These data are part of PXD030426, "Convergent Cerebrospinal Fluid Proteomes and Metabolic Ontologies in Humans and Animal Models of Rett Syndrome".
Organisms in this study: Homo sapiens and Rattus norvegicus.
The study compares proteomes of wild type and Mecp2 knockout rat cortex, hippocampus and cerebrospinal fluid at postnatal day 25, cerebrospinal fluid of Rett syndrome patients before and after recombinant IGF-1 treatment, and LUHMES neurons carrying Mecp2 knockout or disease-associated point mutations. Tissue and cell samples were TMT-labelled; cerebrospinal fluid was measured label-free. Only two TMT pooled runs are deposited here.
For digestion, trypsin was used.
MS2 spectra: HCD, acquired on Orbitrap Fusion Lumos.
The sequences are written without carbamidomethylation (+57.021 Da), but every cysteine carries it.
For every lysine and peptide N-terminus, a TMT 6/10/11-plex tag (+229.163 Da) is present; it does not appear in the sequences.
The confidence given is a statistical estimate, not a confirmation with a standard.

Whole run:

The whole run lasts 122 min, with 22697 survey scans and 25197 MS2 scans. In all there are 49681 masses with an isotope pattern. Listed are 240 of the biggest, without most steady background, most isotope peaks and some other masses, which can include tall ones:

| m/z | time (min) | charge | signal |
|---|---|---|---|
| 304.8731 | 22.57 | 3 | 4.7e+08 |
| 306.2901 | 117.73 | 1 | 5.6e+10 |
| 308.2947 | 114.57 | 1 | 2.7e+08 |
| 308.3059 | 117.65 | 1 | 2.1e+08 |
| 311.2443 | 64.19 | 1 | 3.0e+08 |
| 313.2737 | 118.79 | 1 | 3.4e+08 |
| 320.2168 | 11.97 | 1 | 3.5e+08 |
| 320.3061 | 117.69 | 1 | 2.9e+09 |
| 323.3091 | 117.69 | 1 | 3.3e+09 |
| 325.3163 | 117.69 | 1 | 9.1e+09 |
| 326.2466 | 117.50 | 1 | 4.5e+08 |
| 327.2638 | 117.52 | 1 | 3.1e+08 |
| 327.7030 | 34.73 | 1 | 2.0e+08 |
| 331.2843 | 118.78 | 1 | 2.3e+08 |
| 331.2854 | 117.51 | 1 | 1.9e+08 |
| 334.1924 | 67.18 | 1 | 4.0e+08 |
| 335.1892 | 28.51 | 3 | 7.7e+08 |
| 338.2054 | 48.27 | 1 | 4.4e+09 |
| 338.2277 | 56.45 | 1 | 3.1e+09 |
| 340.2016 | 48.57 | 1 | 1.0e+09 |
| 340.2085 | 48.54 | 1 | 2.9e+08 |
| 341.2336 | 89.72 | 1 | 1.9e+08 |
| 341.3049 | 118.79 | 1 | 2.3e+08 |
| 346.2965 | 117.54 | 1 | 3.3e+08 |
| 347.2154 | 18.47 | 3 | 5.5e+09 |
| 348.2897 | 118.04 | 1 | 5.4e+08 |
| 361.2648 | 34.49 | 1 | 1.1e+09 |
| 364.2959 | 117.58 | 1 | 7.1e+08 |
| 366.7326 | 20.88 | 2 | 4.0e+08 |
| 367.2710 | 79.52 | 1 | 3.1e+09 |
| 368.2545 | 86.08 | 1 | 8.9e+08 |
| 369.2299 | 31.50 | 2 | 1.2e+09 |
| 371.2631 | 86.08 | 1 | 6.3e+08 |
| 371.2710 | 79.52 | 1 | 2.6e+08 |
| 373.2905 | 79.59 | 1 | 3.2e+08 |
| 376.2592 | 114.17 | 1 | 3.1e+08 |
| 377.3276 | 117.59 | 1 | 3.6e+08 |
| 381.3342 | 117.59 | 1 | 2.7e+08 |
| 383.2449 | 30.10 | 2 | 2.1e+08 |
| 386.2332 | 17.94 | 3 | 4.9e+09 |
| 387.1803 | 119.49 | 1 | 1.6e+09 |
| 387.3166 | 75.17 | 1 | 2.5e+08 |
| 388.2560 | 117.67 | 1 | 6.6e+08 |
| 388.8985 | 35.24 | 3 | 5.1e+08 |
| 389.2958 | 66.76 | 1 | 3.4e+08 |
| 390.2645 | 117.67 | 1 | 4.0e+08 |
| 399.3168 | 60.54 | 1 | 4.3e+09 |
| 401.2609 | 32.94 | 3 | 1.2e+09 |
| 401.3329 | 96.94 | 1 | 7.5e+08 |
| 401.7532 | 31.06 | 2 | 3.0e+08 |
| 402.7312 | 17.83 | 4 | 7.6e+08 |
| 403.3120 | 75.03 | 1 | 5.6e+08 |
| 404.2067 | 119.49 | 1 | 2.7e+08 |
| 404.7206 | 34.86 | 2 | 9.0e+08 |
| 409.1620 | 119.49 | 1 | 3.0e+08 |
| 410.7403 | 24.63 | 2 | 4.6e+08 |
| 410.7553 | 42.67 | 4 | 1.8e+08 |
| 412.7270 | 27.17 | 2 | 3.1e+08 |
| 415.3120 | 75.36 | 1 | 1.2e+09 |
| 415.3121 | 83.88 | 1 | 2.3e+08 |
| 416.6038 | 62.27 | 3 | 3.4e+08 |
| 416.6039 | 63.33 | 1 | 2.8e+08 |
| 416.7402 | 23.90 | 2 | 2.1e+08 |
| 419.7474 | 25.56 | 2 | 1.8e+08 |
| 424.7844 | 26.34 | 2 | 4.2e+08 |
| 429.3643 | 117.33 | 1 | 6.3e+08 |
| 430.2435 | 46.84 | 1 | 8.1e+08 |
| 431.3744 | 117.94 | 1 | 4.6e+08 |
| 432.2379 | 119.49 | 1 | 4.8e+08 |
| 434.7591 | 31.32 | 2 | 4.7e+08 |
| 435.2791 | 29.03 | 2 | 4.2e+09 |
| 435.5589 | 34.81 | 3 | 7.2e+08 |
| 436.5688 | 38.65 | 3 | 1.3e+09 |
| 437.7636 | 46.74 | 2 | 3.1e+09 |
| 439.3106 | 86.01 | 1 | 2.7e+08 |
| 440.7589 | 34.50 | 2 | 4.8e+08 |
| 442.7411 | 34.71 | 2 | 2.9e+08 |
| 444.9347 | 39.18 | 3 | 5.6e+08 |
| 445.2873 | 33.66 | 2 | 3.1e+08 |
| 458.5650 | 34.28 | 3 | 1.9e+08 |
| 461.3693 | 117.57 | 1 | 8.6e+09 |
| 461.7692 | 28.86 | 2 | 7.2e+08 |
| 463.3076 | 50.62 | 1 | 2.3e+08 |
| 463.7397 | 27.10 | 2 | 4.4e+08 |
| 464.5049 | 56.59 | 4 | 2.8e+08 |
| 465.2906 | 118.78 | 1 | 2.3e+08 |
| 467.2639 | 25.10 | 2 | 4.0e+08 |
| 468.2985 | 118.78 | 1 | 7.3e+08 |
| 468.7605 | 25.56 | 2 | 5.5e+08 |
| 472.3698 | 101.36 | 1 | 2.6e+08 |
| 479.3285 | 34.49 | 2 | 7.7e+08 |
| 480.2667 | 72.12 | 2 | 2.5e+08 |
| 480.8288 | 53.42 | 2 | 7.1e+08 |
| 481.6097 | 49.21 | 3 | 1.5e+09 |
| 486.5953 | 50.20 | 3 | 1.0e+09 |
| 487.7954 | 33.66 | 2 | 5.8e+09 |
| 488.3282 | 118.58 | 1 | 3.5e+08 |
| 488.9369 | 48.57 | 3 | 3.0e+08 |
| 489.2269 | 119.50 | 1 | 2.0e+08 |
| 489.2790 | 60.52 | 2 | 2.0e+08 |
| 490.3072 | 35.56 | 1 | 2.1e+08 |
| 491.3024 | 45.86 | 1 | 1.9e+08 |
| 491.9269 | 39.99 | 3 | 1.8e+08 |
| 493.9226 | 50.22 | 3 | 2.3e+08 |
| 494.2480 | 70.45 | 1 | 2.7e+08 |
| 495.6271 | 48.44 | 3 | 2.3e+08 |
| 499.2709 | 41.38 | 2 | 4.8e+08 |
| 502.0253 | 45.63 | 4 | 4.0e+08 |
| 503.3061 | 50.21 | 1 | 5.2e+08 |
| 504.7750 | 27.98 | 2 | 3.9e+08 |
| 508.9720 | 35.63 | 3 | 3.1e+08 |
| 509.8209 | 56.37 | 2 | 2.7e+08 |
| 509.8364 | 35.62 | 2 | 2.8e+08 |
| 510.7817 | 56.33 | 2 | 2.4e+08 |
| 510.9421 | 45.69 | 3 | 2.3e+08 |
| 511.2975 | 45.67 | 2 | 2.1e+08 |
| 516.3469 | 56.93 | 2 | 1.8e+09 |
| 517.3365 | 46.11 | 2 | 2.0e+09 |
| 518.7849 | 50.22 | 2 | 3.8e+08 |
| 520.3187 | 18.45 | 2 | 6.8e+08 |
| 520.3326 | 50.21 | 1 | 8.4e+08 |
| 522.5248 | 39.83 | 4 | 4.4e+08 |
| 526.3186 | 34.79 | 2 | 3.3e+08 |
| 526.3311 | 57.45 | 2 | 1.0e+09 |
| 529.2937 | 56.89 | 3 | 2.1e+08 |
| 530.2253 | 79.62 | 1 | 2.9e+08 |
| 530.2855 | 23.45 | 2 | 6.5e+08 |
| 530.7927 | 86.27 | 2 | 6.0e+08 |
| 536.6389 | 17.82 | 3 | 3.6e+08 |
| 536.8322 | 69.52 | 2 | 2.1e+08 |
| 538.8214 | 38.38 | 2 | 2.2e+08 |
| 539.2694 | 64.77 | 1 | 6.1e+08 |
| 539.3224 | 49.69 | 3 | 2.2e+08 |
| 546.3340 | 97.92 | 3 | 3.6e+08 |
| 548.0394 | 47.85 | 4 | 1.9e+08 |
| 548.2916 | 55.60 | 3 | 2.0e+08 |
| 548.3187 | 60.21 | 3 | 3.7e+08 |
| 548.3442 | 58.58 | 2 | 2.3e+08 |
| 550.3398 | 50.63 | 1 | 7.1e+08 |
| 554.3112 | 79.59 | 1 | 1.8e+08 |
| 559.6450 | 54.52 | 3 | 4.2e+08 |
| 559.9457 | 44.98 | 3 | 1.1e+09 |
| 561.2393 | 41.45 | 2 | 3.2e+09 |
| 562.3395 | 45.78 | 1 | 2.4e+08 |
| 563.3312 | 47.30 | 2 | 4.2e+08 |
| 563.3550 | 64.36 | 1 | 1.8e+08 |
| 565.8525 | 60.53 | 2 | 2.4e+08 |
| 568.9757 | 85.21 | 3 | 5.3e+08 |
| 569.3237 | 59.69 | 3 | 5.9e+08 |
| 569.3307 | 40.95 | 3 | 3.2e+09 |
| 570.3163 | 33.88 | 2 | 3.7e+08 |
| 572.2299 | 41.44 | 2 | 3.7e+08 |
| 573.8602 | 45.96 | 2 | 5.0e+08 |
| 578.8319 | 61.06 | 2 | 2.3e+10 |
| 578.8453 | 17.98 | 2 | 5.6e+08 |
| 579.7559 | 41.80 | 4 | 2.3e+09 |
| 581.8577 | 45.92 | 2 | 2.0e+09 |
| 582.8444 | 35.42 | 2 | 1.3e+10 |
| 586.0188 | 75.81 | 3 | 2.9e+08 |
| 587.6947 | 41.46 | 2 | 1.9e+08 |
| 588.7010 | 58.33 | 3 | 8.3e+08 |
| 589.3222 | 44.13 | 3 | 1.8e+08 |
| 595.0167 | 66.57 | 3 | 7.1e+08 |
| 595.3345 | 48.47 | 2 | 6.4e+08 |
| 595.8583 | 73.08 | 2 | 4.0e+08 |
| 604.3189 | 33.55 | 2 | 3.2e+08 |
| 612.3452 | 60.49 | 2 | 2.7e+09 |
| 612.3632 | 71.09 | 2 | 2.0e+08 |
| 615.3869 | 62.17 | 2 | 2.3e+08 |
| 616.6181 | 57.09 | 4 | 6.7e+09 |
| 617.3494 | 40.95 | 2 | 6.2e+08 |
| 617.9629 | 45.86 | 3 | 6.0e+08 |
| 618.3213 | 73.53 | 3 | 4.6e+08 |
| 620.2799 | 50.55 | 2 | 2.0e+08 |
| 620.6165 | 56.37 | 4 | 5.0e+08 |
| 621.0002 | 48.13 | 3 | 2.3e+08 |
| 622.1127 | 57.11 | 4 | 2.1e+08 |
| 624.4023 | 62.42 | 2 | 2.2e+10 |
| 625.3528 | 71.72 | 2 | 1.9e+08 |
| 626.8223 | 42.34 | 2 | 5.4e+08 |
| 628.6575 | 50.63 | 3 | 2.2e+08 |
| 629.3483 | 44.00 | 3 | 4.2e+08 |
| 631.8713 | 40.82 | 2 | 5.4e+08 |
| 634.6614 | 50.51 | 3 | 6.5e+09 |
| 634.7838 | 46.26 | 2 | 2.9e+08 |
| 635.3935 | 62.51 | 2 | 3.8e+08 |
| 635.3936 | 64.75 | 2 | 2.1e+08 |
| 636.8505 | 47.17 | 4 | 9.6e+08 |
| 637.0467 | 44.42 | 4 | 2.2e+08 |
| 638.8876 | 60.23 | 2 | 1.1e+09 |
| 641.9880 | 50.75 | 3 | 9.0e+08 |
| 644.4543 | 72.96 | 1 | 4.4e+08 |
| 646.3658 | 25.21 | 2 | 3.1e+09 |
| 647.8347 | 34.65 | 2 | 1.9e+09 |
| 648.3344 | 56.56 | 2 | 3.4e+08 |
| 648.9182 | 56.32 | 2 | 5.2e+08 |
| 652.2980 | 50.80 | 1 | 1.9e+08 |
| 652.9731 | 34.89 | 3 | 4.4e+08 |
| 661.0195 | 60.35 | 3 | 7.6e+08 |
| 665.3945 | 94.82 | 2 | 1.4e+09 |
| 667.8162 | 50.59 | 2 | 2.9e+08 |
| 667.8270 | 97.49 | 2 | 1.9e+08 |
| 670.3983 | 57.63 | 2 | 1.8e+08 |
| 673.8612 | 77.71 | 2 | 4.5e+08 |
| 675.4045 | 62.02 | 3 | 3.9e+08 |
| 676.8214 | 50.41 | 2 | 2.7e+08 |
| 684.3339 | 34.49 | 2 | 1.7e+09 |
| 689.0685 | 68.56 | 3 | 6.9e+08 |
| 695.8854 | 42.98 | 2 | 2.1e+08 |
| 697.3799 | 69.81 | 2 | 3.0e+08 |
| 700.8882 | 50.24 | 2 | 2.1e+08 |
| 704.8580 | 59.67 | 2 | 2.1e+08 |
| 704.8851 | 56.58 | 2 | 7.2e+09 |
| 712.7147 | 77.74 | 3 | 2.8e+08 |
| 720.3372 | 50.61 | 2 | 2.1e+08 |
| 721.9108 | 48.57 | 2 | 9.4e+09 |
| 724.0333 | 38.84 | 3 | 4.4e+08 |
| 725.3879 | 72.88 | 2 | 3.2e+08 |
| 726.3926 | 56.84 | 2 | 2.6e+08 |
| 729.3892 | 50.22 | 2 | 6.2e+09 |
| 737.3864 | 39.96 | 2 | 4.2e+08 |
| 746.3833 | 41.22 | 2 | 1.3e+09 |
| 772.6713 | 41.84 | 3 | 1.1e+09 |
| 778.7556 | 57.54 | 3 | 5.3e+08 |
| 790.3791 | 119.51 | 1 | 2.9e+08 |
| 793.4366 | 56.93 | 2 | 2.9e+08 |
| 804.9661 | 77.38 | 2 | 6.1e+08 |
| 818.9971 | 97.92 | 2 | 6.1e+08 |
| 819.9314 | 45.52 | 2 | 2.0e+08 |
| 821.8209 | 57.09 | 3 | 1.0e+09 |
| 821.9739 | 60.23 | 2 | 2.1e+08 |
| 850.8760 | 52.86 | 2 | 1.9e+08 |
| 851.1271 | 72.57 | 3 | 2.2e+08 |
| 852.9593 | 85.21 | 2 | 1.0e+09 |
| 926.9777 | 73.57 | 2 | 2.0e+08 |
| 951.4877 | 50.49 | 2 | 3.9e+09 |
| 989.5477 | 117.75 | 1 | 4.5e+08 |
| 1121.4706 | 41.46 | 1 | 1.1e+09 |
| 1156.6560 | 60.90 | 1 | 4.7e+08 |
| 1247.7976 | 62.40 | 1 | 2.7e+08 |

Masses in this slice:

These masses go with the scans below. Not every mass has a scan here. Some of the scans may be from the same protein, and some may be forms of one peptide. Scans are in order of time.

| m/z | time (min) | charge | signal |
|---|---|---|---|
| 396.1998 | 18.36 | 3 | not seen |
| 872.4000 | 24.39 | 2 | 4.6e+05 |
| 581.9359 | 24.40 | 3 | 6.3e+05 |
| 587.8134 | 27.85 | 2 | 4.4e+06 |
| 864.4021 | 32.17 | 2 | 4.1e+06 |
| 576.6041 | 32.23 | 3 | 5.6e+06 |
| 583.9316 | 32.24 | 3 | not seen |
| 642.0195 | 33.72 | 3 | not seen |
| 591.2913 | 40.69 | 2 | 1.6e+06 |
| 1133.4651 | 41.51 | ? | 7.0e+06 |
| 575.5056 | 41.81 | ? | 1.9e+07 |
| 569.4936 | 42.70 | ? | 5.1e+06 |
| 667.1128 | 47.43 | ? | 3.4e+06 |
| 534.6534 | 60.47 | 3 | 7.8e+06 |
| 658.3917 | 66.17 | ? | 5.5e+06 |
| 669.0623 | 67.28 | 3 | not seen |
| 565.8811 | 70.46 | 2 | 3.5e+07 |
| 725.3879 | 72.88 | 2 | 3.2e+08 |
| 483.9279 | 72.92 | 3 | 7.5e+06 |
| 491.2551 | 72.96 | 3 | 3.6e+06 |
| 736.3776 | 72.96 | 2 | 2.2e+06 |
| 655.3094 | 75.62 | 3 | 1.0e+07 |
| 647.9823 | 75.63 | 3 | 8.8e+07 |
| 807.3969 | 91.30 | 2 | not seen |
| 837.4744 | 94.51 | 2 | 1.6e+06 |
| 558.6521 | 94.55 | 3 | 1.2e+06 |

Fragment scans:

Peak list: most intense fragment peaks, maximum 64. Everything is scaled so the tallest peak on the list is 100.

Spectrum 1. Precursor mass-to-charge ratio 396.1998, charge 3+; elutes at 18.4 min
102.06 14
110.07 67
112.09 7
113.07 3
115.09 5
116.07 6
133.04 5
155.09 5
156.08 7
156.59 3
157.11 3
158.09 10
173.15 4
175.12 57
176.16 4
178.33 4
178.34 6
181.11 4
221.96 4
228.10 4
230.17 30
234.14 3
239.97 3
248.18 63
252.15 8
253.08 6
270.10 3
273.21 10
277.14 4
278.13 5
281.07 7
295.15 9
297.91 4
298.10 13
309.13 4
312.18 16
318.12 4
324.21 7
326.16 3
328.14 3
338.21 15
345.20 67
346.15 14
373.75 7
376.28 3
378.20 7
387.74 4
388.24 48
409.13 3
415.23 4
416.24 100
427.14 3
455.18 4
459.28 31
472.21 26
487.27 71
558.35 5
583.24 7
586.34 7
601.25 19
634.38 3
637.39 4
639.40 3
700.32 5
Peak assignments: y1 (175.12) | y2 (312.18) | y2++ (156.59) | y3 (472.21) | y4 (601.25) | y5 (700.32) | b1 (345.20) | b2 (416.24) | b3 (487.27) | b4 (586.34) | y1-H2O (157.11) | y1-NH3 (158.09) | y2-NH3 (295.15) | y3-NH3 (455.18) | y3-NH3++ (228.10) | y4-H2O (583.24) | a2 (388.24) | a3 (459.28) | a4 (558.35) | internal CH-CO (270.10) | internal CH (298.10) | internal ECH-H2O (409.13) | internal ECH (427.14) | E immonium (102.06) | H immonium (110.07) | R-NH3 immonium (112.09) | C(cam) immonium (133.04) | tag ion (230.17)
Candidate: DAAVECHR, probability 0.99
Source protein: Hemopexin (HPX, P02790, Homo sapiens)

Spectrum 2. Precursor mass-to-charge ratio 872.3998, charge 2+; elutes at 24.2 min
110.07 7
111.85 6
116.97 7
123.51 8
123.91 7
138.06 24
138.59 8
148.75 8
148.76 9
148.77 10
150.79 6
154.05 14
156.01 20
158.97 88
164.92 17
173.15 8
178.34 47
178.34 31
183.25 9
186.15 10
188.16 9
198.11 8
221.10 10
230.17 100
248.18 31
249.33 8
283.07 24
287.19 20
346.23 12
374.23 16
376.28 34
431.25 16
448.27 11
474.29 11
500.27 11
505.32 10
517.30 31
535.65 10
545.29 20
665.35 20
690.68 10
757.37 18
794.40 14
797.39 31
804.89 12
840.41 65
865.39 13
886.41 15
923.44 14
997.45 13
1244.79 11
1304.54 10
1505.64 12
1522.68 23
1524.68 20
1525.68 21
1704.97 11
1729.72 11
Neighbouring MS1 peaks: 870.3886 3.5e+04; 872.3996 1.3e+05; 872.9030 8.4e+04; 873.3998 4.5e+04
Peak assignments: y1 (376.28) | y2 (505.32) | y3 (665.35) | y4 (794.40) | y5 (923.44) | b1 (287.19) | b2 (374.23) | b3 (431.25) | b4 (545.29) | b6-CH4SO (757.37) | b7-CH4SO (886.41) | b10-CH4SO (1304.54) | a2 (346.23) | a4 (517.30) | precursor-CH4SO++ (840.41) | tag ion (230.17)
Candidate: GSGNM[+15.9949]EEECEK, probability 0.99
Source protein: GDNF family receptor alpha-2 (GFRA2, O00451, Homo sapiens)

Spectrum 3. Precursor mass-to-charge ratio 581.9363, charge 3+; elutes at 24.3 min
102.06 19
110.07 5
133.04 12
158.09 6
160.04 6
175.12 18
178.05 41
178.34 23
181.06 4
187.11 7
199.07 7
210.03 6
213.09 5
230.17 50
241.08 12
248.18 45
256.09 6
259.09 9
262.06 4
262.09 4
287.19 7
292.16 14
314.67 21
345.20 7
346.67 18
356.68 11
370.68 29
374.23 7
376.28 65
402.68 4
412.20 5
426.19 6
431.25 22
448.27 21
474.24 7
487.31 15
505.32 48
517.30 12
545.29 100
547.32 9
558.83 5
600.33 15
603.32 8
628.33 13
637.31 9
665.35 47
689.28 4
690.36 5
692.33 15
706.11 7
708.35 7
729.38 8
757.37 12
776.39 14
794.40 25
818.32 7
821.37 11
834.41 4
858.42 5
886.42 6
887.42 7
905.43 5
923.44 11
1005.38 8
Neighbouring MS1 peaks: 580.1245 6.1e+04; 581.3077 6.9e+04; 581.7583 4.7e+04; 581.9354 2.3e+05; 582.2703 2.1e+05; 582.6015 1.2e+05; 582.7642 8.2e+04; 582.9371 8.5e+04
The same neutral mass as scan 2, in a different charge state and at about the same time. The peaks in common include scan 2's b2, b3, b4, y1, y2, y3, y4 and y5.
Peak assignments: y1 (376.28) | y2 (505.32) | y3 (665.35) | y4 (794.40) | y5 (923.44) | b1 (287.19) | b2 (374.23) | b3 (431.25) | b4 (545.29) | b5 (692.33) | b6 (821.37) | y2-H2O (487.31) | y4-H2O (776.39) | y5-H2O (905.43) | b5-CH4SO (628.33) | b6-CH4SO (757.37) | b7-CH4SO (886.42) | a4 (517.30) | internal EE-H2O (241.08) | internal EE (259.09) | internal NM[+15.9949] (262.09) | E immonium (102.06) | C(cam) immonium (133.04) | tag ion (230.17)
Candidate: GSGNM[+15.9949]EEECEK, probability 0.99
Source protein: GDNF family receptor alpha-2 (GFRA2, O00451, Homo sapiens)

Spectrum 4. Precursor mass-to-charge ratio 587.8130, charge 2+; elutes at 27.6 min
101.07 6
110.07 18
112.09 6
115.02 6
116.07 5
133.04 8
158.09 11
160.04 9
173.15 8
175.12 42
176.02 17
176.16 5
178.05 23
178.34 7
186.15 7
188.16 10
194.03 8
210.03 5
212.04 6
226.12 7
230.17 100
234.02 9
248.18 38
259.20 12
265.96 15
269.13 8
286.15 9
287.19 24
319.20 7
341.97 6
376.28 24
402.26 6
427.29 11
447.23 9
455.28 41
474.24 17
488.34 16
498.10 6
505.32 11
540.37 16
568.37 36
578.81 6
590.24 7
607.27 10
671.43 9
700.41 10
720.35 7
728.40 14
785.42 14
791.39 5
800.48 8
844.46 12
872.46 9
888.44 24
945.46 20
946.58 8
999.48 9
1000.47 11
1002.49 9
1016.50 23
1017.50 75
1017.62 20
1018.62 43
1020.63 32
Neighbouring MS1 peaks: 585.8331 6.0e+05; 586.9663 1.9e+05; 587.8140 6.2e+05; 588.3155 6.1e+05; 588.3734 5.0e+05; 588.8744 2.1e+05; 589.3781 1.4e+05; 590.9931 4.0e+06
Peak assignments: y1 (175.12) | y4 (447.23) | y5 (607.27) | y6 (720.35) | y7 (791.39) | y8 (888.44) | b1 (287.19) | b3 (455.28) | b4 (568.37) | b5 (728.40) | b6 (785.42) | b7 (872.46) | y1-NH3 (158.09) | y2-NH3 (286.15) | y5-NH3 (590.24) | a1 (259.20) | a3 (427.29) | a4 (540.37) | a5 (700.41) | a7 (844.46) | precursor-H2O++ (578.81) | Q immonium (101.07) | R-NH3 immonium (112.09) | C(cam) immonium (133.04) | tag ion (230.17)
Candidate: GPALCGSQR, probability 0.99
Source protein: Latent-transforming growth factor beta-binding protein 4 (LTBP4, Q8N2S1, Homo sapiens)

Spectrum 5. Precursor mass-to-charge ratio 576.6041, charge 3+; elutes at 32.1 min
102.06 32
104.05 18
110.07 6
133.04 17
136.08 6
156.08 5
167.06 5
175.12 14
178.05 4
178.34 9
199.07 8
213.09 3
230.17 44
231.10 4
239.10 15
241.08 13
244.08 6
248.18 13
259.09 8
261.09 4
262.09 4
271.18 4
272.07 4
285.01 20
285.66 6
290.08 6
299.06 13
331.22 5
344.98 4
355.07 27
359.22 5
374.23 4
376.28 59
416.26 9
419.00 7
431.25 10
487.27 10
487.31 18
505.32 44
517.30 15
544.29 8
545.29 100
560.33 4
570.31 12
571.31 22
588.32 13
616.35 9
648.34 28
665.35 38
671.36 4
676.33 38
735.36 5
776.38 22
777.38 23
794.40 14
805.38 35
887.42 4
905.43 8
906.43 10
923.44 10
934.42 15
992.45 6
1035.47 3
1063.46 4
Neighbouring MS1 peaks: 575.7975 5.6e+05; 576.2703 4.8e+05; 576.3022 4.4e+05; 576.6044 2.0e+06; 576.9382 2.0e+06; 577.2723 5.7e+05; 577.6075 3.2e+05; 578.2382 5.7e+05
Relative to scan 2, the neutral mass is about 15.99 Da lighter. Shared peaks include scan 2's b2, b3, b4, y1, y2, y3, y4 and y5.
Peak assignments: y1 (376.28) | y2 (505.32) | y3 (665.35) | y4 (794.40) | y5 (923.44) | b2 (374.23) | b3 (431.25) | b4 (545.29) | b5 (676.33) | b6 (805.38) | b7 (934.42) | b8 (1063.46) | y5-H2O (905.43) | a4 (517.30) | a5 (648.34) | a6 (777.38) | a7 (906.43) | a8 (1035.47) | internal EE-CO (231.10) | internal EE-H2O (241.08) | internal EE (259.09) | internal ME (261.09) | internal EC-CO (262.09) | internal EC-H2O (272.07) | internal EC (290.08) | E immonium (102.06) | M immonium (104.05) | C(cam) immonium (133.04) | tag ion (230.17)
Candidate: GSGNMEEECEK, probability 0.99
Source protein: GDNF family receptor alpha-2 (GFRA2, O00451, Homo sapiens)

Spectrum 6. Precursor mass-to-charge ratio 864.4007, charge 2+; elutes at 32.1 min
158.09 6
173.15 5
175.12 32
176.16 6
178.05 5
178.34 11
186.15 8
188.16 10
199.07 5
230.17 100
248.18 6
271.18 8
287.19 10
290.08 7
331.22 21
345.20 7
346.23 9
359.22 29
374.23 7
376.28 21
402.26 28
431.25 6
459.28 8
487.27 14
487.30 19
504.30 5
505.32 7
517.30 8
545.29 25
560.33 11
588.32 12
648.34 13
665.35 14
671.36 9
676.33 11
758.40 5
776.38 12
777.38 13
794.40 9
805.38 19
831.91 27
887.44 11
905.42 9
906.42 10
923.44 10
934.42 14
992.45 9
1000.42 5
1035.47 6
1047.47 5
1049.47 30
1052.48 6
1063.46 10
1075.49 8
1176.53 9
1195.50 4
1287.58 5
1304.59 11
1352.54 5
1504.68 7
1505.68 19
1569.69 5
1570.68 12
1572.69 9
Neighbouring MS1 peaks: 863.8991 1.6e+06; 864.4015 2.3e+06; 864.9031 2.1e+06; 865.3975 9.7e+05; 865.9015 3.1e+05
Same neutral mass as scan 5, in a different charge state and at about the same time. Recurring here: scan 5's b6, b7, b8, y1, y2, y3, y4 and y5.
Peak assignments: y1 (376.28) | y2 (505.32) | y3 (665.35) | y4 (794.40) | y5 (923.44) | y6 (1052.48) | b1 (287.19) | b2 (374.23) | b3 (431.25) | b4 (545.29) | b5 (676.33) | b6 (805.38) | b7 (934.42) | b8 (1063.46) | b10 (1352.54) | y4-H2O (776.38) | y5-H2O (905.42) | a2 (346.23) | a4 (517.30) | a5 (648.34) | a6 (777.38) | a7 (906.42) | a8 (1035.47) | tag ion (230.17)
Candidate: GSGNMEEECEK, probability 0.99
Source protein: GDNF family receptor alpha-2 (GFRA2, O00451, Homo sapiens)

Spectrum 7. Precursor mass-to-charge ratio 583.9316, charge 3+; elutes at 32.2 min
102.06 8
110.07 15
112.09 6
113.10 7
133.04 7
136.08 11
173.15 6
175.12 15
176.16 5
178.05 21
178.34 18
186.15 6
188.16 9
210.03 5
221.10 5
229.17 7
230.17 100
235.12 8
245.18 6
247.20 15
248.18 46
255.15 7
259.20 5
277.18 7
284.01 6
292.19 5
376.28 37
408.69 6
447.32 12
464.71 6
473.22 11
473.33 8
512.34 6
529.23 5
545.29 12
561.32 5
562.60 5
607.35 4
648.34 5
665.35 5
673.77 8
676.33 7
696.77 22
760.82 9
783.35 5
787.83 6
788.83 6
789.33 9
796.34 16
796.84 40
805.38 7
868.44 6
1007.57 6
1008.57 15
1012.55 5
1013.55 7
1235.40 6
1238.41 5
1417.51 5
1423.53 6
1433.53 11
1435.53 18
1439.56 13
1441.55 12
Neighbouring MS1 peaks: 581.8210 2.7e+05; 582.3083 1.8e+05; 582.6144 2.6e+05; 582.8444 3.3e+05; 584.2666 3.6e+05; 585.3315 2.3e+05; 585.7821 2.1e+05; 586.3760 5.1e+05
Peak assignments: y1 (376.28) | y4++ (408.69) | y5++ (473.22) | b4 (545.29) | b5 (676.33) | b6 (805.38) | y2-H2O++ (255.15) | y6-NH3++ (529.23) | a1 (259.20) | a5 (648.34) | E immonium (102.06) | C(cam) immonium (133.04) | tag ion (230.17)
Candidate: GSGNMEEECEK with a sodium ion in place of a proton (+21.982 Da); the site is not settled, probability 0.40 or other, probability 0.60
Source protein: GDNF family receptor alpha-2 (GFRA2, O00451, Homo sapiens), if the peptide is right

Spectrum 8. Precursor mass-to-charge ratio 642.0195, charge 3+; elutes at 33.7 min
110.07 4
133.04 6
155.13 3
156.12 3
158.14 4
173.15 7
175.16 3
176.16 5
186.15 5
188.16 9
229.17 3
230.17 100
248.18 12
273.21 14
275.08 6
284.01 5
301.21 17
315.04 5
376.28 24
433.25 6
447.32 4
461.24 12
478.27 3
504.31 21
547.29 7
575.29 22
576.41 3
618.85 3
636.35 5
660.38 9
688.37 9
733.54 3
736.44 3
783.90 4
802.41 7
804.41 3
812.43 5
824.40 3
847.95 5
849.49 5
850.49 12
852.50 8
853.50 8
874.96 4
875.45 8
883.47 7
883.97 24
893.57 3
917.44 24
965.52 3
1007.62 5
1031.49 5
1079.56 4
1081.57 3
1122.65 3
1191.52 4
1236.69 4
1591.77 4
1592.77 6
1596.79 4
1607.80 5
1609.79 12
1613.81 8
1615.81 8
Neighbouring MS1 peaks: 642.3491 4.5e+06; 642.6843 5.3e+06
Peak assignments: y1 (376.28) | y2 (733.54) | y3 (893.57) | y4 (1007.62) | y4++ (504.31) | y5 (1122.65) | y6 (1236.69) | y6++ (618.85) | y9++ (812.43) | b1 (301.21) | b2 (461.24) | b3 (575.29) | b4 (688.37) | b5 (802.41) | b6 (917.44) | b7 (1031.49) | b8 (1191.52) | a1 (273.21) | a2 (433.25) | a3 (547.29) | a4 (660.38) | precursor-NH3+++ (636.35) | C(cam) immonium (133.04) | tag ion (230.17)
Candidate: ACNLNDNCKK, probability 0.99
Source protein: GDNF family receptor alpha-2 (GFRA2, O00451, Homo sapiens)

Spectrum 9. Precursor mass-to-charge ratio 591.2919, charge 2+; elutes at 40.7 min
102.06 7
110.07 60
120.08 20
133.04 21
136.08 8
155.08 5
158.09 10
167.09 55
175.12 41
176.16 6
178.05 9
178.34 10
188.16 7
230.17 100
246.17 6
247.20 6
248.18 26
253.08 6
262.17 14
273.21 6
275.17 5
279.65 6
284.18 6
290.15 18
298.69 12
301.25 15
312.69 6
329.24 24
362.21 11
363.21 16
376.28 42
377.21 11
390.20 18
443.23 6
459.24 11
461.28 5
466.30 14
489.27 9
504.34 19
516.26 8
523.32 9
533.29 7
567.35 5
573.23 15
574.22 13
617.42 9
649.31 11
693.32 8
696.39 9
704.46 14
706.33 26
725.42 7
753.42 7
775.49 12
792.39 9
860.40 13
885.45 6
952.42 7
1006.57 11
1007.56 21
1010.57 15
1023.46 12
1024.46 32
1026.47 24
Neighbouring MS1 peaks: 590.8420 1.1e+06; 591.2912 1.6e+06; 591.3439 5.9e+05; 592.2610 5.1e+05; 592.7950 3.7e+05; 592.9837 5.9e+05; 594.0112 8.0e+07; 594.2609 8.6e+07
Peak assignments: y1 (175.12) | y5 (533.29) | y6 (693.32) | y7 (792.39) | b1 (390.20) | b2 (489.27) | b3 (649.31) | b4 (706.33) | b6 (860.40) | y1-NH3 (158.09) | y4-NH3 (459.24) | y5-NH3 (516.26) | a1 (362.21) | a2 (461.28) | F immonium (120.08) | C(cam) immonium (133.04) | tag ion (230.17)
Candidate: CVCGPGFR, probability 0.99
Source protein: Latent-transforming growth factor beta-binding protein 4 (LTBP4, Q8N2S1, Homo sapiens)

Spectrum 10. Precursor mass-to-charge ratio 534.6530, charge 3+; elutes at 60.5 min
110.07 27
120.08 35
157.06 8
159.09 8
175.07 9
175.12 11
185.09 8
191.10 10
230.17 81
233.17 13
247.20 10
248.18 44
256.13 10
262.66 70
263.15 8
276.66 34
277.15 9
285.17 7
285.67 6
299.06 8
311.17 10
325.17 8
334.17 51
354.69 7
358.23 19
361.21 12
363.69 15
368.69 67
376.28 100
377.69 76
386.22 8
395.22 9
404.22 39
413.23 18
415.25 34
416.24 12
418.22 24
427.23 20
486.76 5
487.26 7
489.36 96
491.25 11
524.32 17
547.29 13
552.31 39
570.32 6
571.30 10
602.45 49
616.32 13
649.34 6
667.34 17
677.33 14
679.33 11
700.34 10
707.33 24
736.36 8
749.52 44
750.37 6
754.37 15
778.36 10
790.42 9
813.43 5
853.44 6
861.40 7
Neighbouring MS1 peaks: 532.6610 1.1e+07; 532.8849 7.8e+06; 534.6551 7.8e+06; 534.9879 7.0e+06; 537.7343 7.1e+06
Peak assignments: y1 (376.28) | y2 (489.36) | y3 (602.45) | y4 (749.52) | b1 (358.23) | b2 (415.25) | b3 (552.31) | b3++ (276.66) | b4 (667.34) | b4++ (334.17) | b5 (754.37) | b5++ (377.69) | b6 (853.44) | b6++ (427.23) | b4-H2O++ (325.17) | b5-H2O (736.36) | b5-H2O++ (368.69) | b6-H2O++ (418.22) | a3 (524.32) | H immonium (110.07) | F immonium (120.08) | tag ion (230.17)
Candidate: QGHN[+0.9840]SVFLIK, probability 0.99
Source protein: Hemopexin (HPX, P02790, Homo sapiens)

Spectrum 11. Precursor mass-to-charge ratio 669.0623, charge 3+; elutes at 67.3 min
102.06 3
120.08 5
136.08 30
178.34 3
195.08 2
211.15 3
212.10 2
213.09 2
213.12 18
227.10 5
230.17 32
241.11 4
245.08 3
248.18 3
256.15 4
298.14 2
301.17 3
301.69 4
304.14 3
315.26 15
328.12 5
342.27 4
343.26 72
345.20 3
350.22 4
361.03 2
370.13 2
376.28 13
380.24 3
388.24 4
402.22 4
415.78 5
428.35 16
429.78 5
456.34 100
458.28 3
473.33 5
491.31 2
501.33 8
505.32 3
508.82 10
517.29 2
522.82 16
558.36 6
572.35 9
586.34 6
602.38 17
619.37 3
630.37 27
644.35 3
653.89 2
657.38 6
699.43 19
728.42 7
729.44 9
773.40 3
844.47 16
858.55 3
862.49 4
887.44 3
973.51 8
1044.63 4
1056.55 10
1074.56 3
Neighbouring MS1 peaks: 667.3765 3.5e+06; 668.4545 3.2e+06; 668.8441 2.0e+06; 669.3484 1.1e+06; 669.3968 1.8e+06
Peak assignments: y1 (376.28) | y2 (505.32) | y3 (602.38) | y3++ (301.69) | y4 (699.43) | y4++ (350.22) | y5 (862.49) | b2 (402.22) | b3++ (380.24) | b4 (858.55) | b4++ (429.78) | b5 (1044.63) | b5++ (522.82) | b6++ (572.35) | b7++ (653.89) | E immonium (102.06) | Y immonium (136.08) | tag ion (230.17)
Candidate: GDKVWVYPPEK, probability 0.99
Source protein: Hemopexin (HPX, P02790, Homo sapiens)

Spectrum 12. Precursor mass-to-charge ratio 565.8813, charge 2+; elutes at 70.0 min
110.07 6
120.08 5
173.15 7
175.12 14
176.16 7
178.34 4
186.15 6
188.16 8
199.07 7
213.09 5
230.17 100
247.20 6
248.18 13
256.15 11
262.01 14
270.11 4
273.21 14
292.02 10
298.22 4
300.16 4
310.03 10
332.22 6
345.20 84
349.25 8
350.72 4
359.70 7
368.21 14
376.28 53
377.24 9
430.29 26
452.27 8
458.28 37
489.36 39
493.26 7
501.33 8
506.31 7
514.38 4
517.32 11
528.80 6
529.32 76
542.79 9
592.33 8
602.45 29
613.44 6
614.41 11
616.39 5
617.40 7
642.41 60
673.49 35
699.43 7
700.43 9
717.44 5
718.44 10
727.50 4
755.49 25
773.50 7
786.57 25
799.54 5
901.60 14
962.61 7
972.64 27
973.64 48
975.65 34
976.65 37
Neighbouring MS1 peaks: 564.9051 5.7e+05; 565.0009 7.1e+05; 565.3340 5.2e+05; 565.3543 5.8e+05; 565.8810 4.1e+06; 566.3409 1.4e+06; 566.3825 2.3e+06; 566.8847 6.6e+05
Peak assignments: none made
Candidate: none found

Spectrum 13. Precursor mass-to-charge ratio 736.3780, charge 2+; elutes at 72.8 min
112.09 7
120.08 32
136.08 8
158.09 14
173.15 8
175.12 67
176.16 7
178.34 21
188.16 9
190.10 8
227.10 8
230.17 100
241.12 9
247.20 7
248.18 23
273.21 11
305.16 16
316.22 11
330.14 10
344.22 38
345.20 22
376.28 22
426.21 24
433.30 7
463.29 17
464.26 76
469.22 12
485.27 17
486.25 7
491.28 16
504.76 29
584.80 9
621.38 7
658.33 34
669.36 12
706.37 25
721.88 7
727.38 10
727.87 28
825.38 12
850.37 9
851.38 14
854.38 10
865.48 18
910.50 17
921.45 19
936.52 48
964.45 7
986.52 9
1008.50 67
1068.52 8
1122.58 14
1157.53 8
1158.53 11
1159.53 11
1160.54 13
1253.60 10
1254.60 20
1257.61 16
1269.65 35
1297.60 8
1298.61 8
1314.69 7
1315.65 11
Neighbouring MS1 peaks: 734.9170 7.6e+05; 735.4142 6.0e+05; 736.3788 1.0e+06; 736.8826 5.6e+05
Peak assignments: y1 (175.12) | y4 (464.26) | b1 (344.22) | b2 (491.28) | b7 (1008.50) | y1-NH3 (158.09) | y2-NH3 (305.16) | y9-NH3 (964.45) | a1 (316.22) | a2 (463.29) | precursor-H2O++ (727.38) | precursor-NH3++ (727.87) | R-NH3 immonium (112.09) | F immonium (120.08) | tag ion (230.17)
Candidate: NFPSPVDAAFR + a sodium ion in place of a proton (+21.982 Da) (site open), probability 0.40 or other, probability 0.60
Source protein: Hemopexin (HPX, P02790, Homo sapiens), if the peptide is right

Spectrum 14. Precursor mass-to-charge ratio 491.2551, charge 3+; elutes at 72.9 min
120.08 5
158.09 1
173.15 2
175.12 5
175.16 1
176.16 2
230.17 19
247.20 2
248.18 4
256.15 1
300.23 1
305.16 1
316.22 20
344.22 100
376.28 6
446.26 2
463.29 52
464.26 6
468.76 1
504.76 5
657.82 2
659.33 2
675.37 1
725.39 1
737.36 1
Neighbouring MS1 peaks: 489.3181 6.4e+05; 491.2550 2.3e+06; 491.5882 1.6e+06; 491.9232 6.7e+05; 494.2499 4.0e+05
Peak assignments: y1 (175.12) | y4 (464.26) | b1 (344.22) | b4 (675.37) | y1-NH3 (158.09) | y2-NH3 (305.16) | a1 (316.22) | a2 (463.29) | F immonium (120.08) | tag ion (230.17)
Candidate: NFPSPVDAAFR with a sodium ion in place of a proton (+21.982 Da) (unlocalised), probability 0.40 or other, probability 0.60
Source protein: Hemopexin (HPX, P02790, Homo sapiens), if the peptide is right

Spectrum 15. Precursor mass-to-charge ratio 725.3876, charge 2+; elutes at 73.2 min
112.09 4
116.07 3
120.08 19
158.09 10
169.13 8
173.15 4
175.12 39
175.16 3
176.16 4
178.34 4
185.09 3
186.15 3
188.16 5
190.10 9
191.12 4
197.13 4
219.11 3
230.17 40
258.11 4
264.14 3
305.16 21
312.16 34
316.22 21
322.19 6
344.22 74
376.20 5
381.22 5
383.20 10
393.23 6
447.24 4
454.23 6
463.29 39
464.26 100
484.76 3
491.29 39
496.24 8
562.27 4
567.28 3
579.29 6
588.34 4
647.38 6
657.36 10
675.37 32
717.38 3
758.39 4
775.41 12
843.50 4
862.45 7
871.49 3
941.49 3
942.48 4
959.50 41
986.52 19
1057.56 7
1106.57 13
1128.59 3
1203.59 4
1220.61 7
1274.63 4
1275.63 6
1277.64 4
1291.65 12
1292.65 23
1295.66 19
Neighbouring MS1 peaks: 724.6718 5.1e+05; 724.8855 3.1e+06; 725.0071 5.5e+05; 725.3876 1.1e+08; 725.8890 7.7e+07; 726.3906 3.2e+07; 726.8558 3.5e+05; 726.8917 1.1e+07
Peak assignments: y1 (175.12) | y2 (322.19) | y3 (393.23) | y4 (464.26) | y5 (579.29) | y7 (775.41) | y8 (862.45) | y9 (959.50) | y10 (1106.57) | b1 (344.22) | b2 (491.29) | b3 (588.34) | b4 (675.37) | b6 (871.49) | b7 (986.52) | b8 (1057.56) | b9 (1128.59) | y1-NH3 (158.09) | y2-NH3 (305.16) | y3-NH3 (376.20) | y4-NH3 (447.24) | y5-NH3 (562.27) | y7-NH3 (758.39) | y9-H2O (941.49) | y9-NH3 (942.48) | b4-H2O (657.36) | a1 (316.22) | a2 (463.29) | a4 (647.38) | a6 (843.50) | internal PV-CO (169.13) | internal PS (185.09) | internal AF-CO (191.12) | internal PV (197.13) | internal AF (219.11) | internal DAA (258.11) | internal PVD (312.16) | internal PSPV (381.22) | internal PVDA (383.20) | internal PVDAA (454.23) | internal PSPVD (496.24) | internal PSPVDA (567.28) | R-NH3 immonium (112.09) | F immonium (120.08) | tag ion (230.17)
Candidate: NFPSPVDAAFR, probability 0.99
Source protein: Hemopexin (HPX, P02790, Homo sapiens)

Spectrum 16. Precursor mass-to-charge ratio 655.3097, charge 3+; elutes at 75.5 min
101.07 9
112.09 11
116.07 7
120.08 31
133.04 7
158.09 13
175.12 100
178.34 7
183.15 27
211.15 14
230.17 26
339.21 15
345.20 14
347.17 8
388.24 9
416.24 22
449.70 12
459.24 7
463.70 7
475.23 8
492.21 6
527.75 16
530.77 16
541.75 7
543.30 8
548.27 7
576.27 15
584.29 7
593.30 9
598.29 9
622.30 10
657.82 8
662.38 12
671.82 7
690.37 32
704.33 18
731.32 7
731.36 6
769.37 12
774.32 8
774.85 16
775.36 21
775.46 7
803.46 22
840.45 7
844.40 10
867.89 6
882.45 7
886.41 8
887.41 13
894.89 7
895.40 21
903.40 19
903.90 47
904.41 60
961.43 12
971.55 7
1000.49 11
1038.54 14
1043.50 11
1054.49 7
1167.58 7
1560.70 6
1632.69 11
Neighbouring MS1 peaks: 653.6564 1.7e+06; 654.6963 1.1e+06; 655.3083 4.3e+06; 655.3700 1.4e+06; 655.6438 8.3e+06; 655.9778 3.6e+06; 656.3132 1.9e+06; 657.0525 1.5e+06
Peak assignments: none made
Candidate: unassigned

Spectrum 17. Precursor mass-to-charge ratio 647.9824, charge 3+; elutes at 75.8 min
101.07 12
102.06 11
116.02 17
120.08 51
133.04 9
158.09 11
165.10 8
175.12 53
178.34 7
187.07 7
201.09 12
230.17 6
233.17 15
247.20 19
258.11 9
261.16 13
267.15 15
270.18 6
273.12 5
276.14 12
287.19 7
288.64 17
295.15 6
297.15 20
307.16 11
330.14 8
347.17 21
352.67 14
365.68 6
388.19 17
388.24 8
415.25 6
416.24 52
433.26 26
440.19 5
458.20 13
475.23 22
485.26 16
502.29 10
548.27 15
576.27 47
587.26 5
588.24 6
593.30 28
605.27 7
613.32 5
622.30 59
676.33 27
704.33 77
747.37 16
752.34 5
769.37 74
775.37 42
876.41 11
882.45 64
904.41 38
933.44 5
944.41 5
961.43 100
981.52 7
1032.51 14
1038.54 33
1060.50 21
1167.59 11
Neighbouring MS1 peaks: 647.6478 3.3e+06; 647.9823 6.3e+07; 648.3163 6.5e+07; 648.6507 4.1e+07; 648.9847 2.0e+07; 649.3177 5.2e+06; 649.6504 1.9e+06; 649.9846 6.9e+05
Peak assignments: y1 (175.12) | y3 (347.17) | y4 (475.23) | y5 (622.30) | y6 (769.37) | y7 (882.45) | y8 (981.52) | y9 (1038.54) | y10 (1167.59) | b1 (287.19) | b2 (416.24) | b3 (576.27) | b4 (704.33) | b5 (775.37) | b6 (904.41) | b7 (961.43) | b8 (1060.50) | y1-NH3 (158.09) | y2-NH3 (273.12) | y3-NH3 (330.14) | y4-NH3 (458.20) | y5-NH3 (605.27) | y6-NH3 (752.34) | b7-NH3 (944.41) | a2 (388.24) | a3 (548.27) | a4 (676.33) | a5 (747.37) | a6 (876.41) | a7 (933.44) | a8 (1032.51) | internal EG (187.07) | internal AE (201.09) | internal LF-CO (233.17) | internal AEG (258.11) | internal LF (261.16) | internal FF-CO (267.15) | internal GVL (270.18) | internal FQ (276.14) | internal FF (295.15) | Q immonium (101.07) | E immonium (102.06) | F immonium (120.08) | C(cam) immonium (133.04) | tag ion (230.17)
Candidate: GECQAEGVLFFQGDR, probability 0.99
Source protein: Hemopexin (HPX, P02790, Homo sapiens)

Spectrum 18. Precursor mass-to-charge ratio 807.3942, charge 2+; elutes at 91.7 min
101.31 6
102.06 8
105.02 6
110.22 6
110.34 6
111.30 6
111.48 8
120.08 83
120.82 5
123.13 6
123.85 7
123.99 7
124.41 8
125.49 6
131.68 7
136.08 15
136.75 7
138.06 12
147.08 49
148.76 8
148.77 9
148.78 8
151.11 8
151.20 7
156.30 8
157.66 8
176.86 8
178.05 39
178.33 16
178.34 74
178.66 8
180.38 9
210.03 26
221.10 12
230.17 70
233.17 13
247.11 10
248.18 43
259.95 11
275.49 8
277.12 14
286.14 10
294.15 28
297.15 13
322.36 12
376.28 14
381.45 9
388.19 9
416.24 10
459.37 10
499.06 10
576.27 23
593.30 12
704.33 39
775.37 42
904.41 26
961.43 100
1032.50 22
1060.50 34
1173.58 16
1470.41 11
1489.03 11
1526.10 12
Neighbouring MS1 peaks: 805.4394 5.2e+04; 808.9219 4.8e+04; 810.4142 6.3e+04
Against scan 17, the neutral mass is about 328.15 Da lighter. The peaks in common include that scan's b2, b3, b4, b5, b6, b7 and b8. Moved by the same mass: that scan's y4 to 147.08 (y1 here), y5 to 294.15 (y2 here).
Peak assignments: y1 (147.08) | y2 (294.15) | b2 (416.24) | b3 (576.27) | b4 (704.33) | b5 (775.37) | b6 (904.41) | b7 (961.43) | b8 (1060.50) | b9 (1173.58) | y2-NH3 (277.12) | a8 (1032.50) | E immonium (102.06) | F immonium (120.08) | tag ion (230.17)
Candidate: GECQAEGVLFFQ, probability 0.99
Source protein: Hemopexin (HPX, P02790, Homo sapiens)

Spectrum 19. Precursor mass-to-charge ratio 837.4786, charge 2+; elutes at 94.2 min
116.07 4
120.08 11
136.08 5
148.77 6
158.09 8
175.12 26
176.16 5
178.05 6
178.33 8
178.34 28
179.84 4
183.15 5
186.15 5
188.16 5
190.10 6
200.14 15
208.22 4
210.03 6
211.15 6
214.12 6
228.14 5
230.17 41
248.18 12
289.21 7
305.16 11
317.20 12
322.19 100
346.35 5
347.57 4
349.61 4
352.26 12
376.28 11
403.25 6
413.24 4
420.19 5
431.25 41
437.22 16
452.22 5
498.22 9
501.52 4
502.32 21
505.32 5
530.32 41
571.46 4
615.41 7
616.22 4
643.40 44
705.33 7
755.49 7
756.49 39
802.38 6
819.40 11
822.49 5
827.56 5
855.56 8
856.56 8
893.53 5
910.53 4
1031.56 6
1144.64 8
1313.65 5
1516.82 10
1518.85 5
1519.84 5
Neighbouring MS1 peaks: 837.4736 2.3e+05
Peak assignments: y1 (175.12) | y2 (322.19) | y3 (437.22) | y7 (819.40) | y9 (1031.56) | y10 (1144.64) | b1 (317.20) | b2 (431.25) | b3 (530.32) | b4 (643.40) | b5 (756.49) | b6 (855.56) | y1-NH3 (158.09) | y2-NH3 (305.16) | y3-NH3 (420.19) | y6-NH3 (705.33) | y7-NH3 (802.38) | b2-H2O (413.24) | a1 (289.21) | a2 (403.25) | a3 (502.32) | a4 (615.41) | a6 (827.56) | internal PL-CO (183.15) | internal PL (211.15) | internal NV (214.12) | internal PLGDD (498.22) | F immonium (120.08) | tag ion (230.17) | b6 13C (856.56)
Candidate: SNVLLVPLGDDFR, probability 0.99
Source protein: Alpha-mannosidase 2x (MAN2A2, P49641, Homo sapiens)

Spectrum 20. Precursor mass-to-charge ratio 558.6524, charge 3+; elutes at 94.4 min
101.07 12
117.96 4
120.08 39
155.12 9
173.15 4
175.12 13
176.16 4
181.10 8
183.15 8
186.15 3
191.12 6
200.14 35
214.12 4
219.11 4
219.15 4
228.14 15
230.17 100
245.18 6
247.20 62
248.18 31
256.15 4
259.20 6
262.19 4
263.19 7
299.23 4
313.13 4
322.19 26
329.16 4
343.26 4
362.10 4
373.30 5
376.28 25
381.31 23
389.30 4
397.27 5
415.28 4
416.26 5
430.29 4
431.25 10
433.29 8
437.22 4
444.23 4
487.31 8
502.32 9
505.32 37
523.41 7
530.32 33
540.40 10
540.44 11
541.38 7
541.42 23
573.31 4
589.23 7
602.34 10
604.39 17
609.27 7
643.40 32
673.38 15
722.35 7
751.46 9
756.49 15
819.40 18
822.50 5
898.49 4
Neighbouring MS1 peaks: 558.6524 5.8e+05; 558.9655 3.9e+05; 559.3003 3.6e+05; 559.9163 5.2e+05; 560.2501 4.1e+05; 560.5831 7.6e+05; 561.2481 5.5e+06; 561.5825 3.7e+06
Same neutral mass as scan 19, at another charge and at about the same time. Shared peaks include scan 19's b2, b3, b4, b5, y1, y2, y3 and y7.
Peak assignments: y1 (175.12) | y2 (322.19) | y3 (437.22) | y3++ (219.11) | y5 (609.27) | y6 (722.35) | y7 (819.40) | b2 (431.25) | b3 (530.32) | b4 (643.40) | b5 (756.49) | a3 (502.32) | F immonium (120.08) | tag ion (230.17)
Candidate: SNVLLVPLGDDFR, probability 0.99
Source protein: Alpha-mannosidase 2x (MAN2A2, P49641, Homo sapiens)

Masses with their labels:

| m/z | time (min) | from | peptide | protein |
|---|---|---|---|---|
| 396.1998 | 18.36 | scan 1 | DAAVECHR | HPX |
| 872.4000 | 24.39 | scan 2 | GSGNM[+15.9949]EEECEK | GFRA2 |
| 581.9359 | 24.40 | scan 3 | GSGNM[+15.9949]EEECEK | GFRA2 |
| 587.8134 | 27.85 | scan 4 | GPALCGSQR | LTBP4 |
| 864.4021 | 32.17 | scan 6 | GSGNMEEECEK | GFRA2 |
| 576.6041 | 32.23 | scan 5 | GSGNMEEECEK | GFRA2 |
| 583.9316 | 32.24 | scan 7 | GSGNMEEECEK and a sodium ion in place of a proton (+21.982 Da), position not fixed by the fragments (only a guess) | GFRA2, if the peptide is right |
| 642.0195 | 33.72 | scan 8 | ACNLNDNCKK | GFRA2 |
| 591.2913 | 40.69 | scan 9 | CVCGPGFR | LTBP4 |
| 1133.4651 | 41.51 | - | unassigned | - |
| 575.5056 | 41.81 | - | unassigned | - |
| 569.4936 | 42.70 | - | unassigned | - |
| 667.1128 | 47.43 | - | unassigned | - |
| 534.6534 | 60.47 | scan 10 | QGHN[+0.9840]SVFLIK | HPX |
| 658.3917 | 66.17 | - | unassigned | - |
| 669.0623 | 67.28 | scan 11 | GDKVWVYPPEK | HPX |
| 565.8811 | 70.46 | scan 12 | unassigned | - |
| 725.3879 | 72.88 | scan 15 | NFPSPVDAAFR | HPX |
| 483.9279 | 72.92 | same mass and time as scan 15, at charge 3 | NFPSPVDAAFR | HPX |
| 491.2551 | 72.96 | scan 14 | NFPSPVDAAFR and a sodium ion in place of a proton (+21.982 Da), position not fixed by the fragments (only a guess) | HPX, if the peptide is right |
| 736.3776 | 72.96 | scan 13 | NFPSPVDAAFR with a sodium ion in place of a proton (+21.982 Da); the site is not settled (only a guess) | HPX, if the peptide is right |
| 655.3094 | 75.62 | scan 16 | unassigned | - |
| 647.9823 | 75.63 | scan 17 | GECQAEGVLFFQGDR | HPX |
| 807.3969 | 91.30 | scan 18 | GECQAEGVLFFQ | HPX |
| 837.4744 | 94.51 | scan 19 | SNVLLVPLGDDFR | MAN2A2 |
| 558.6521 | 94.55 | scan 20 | SNVLLVPLGDDFR | MAN2A2 |

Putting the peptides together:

- Scans 1, 10, 11, 15, 17 and 18: 6 peptides of Hemopexin (HPX, P02790, Homo sapiens). These scans cover residues 92-123 and 144-166 of its 462 residues. Scans 13 and 14 may belong here too.
- Scans 2, 3, 5, 6 and 8: 2 peptides of GDNF family receptor alpha-2 (GFRA2, O00451, Homo sapiens). These scans cover residues 167-176 and 327-337 of its 464 residues. Scan 7 may belong here too.
- Scans 4 and 9: 2 peptides of Latent-transforming growth factor beta-binding protein 4 (LTBP4, Q8N2S1, Homo sapiens). These scans cover residues 612-619 and 969-977 of its 1624 residues.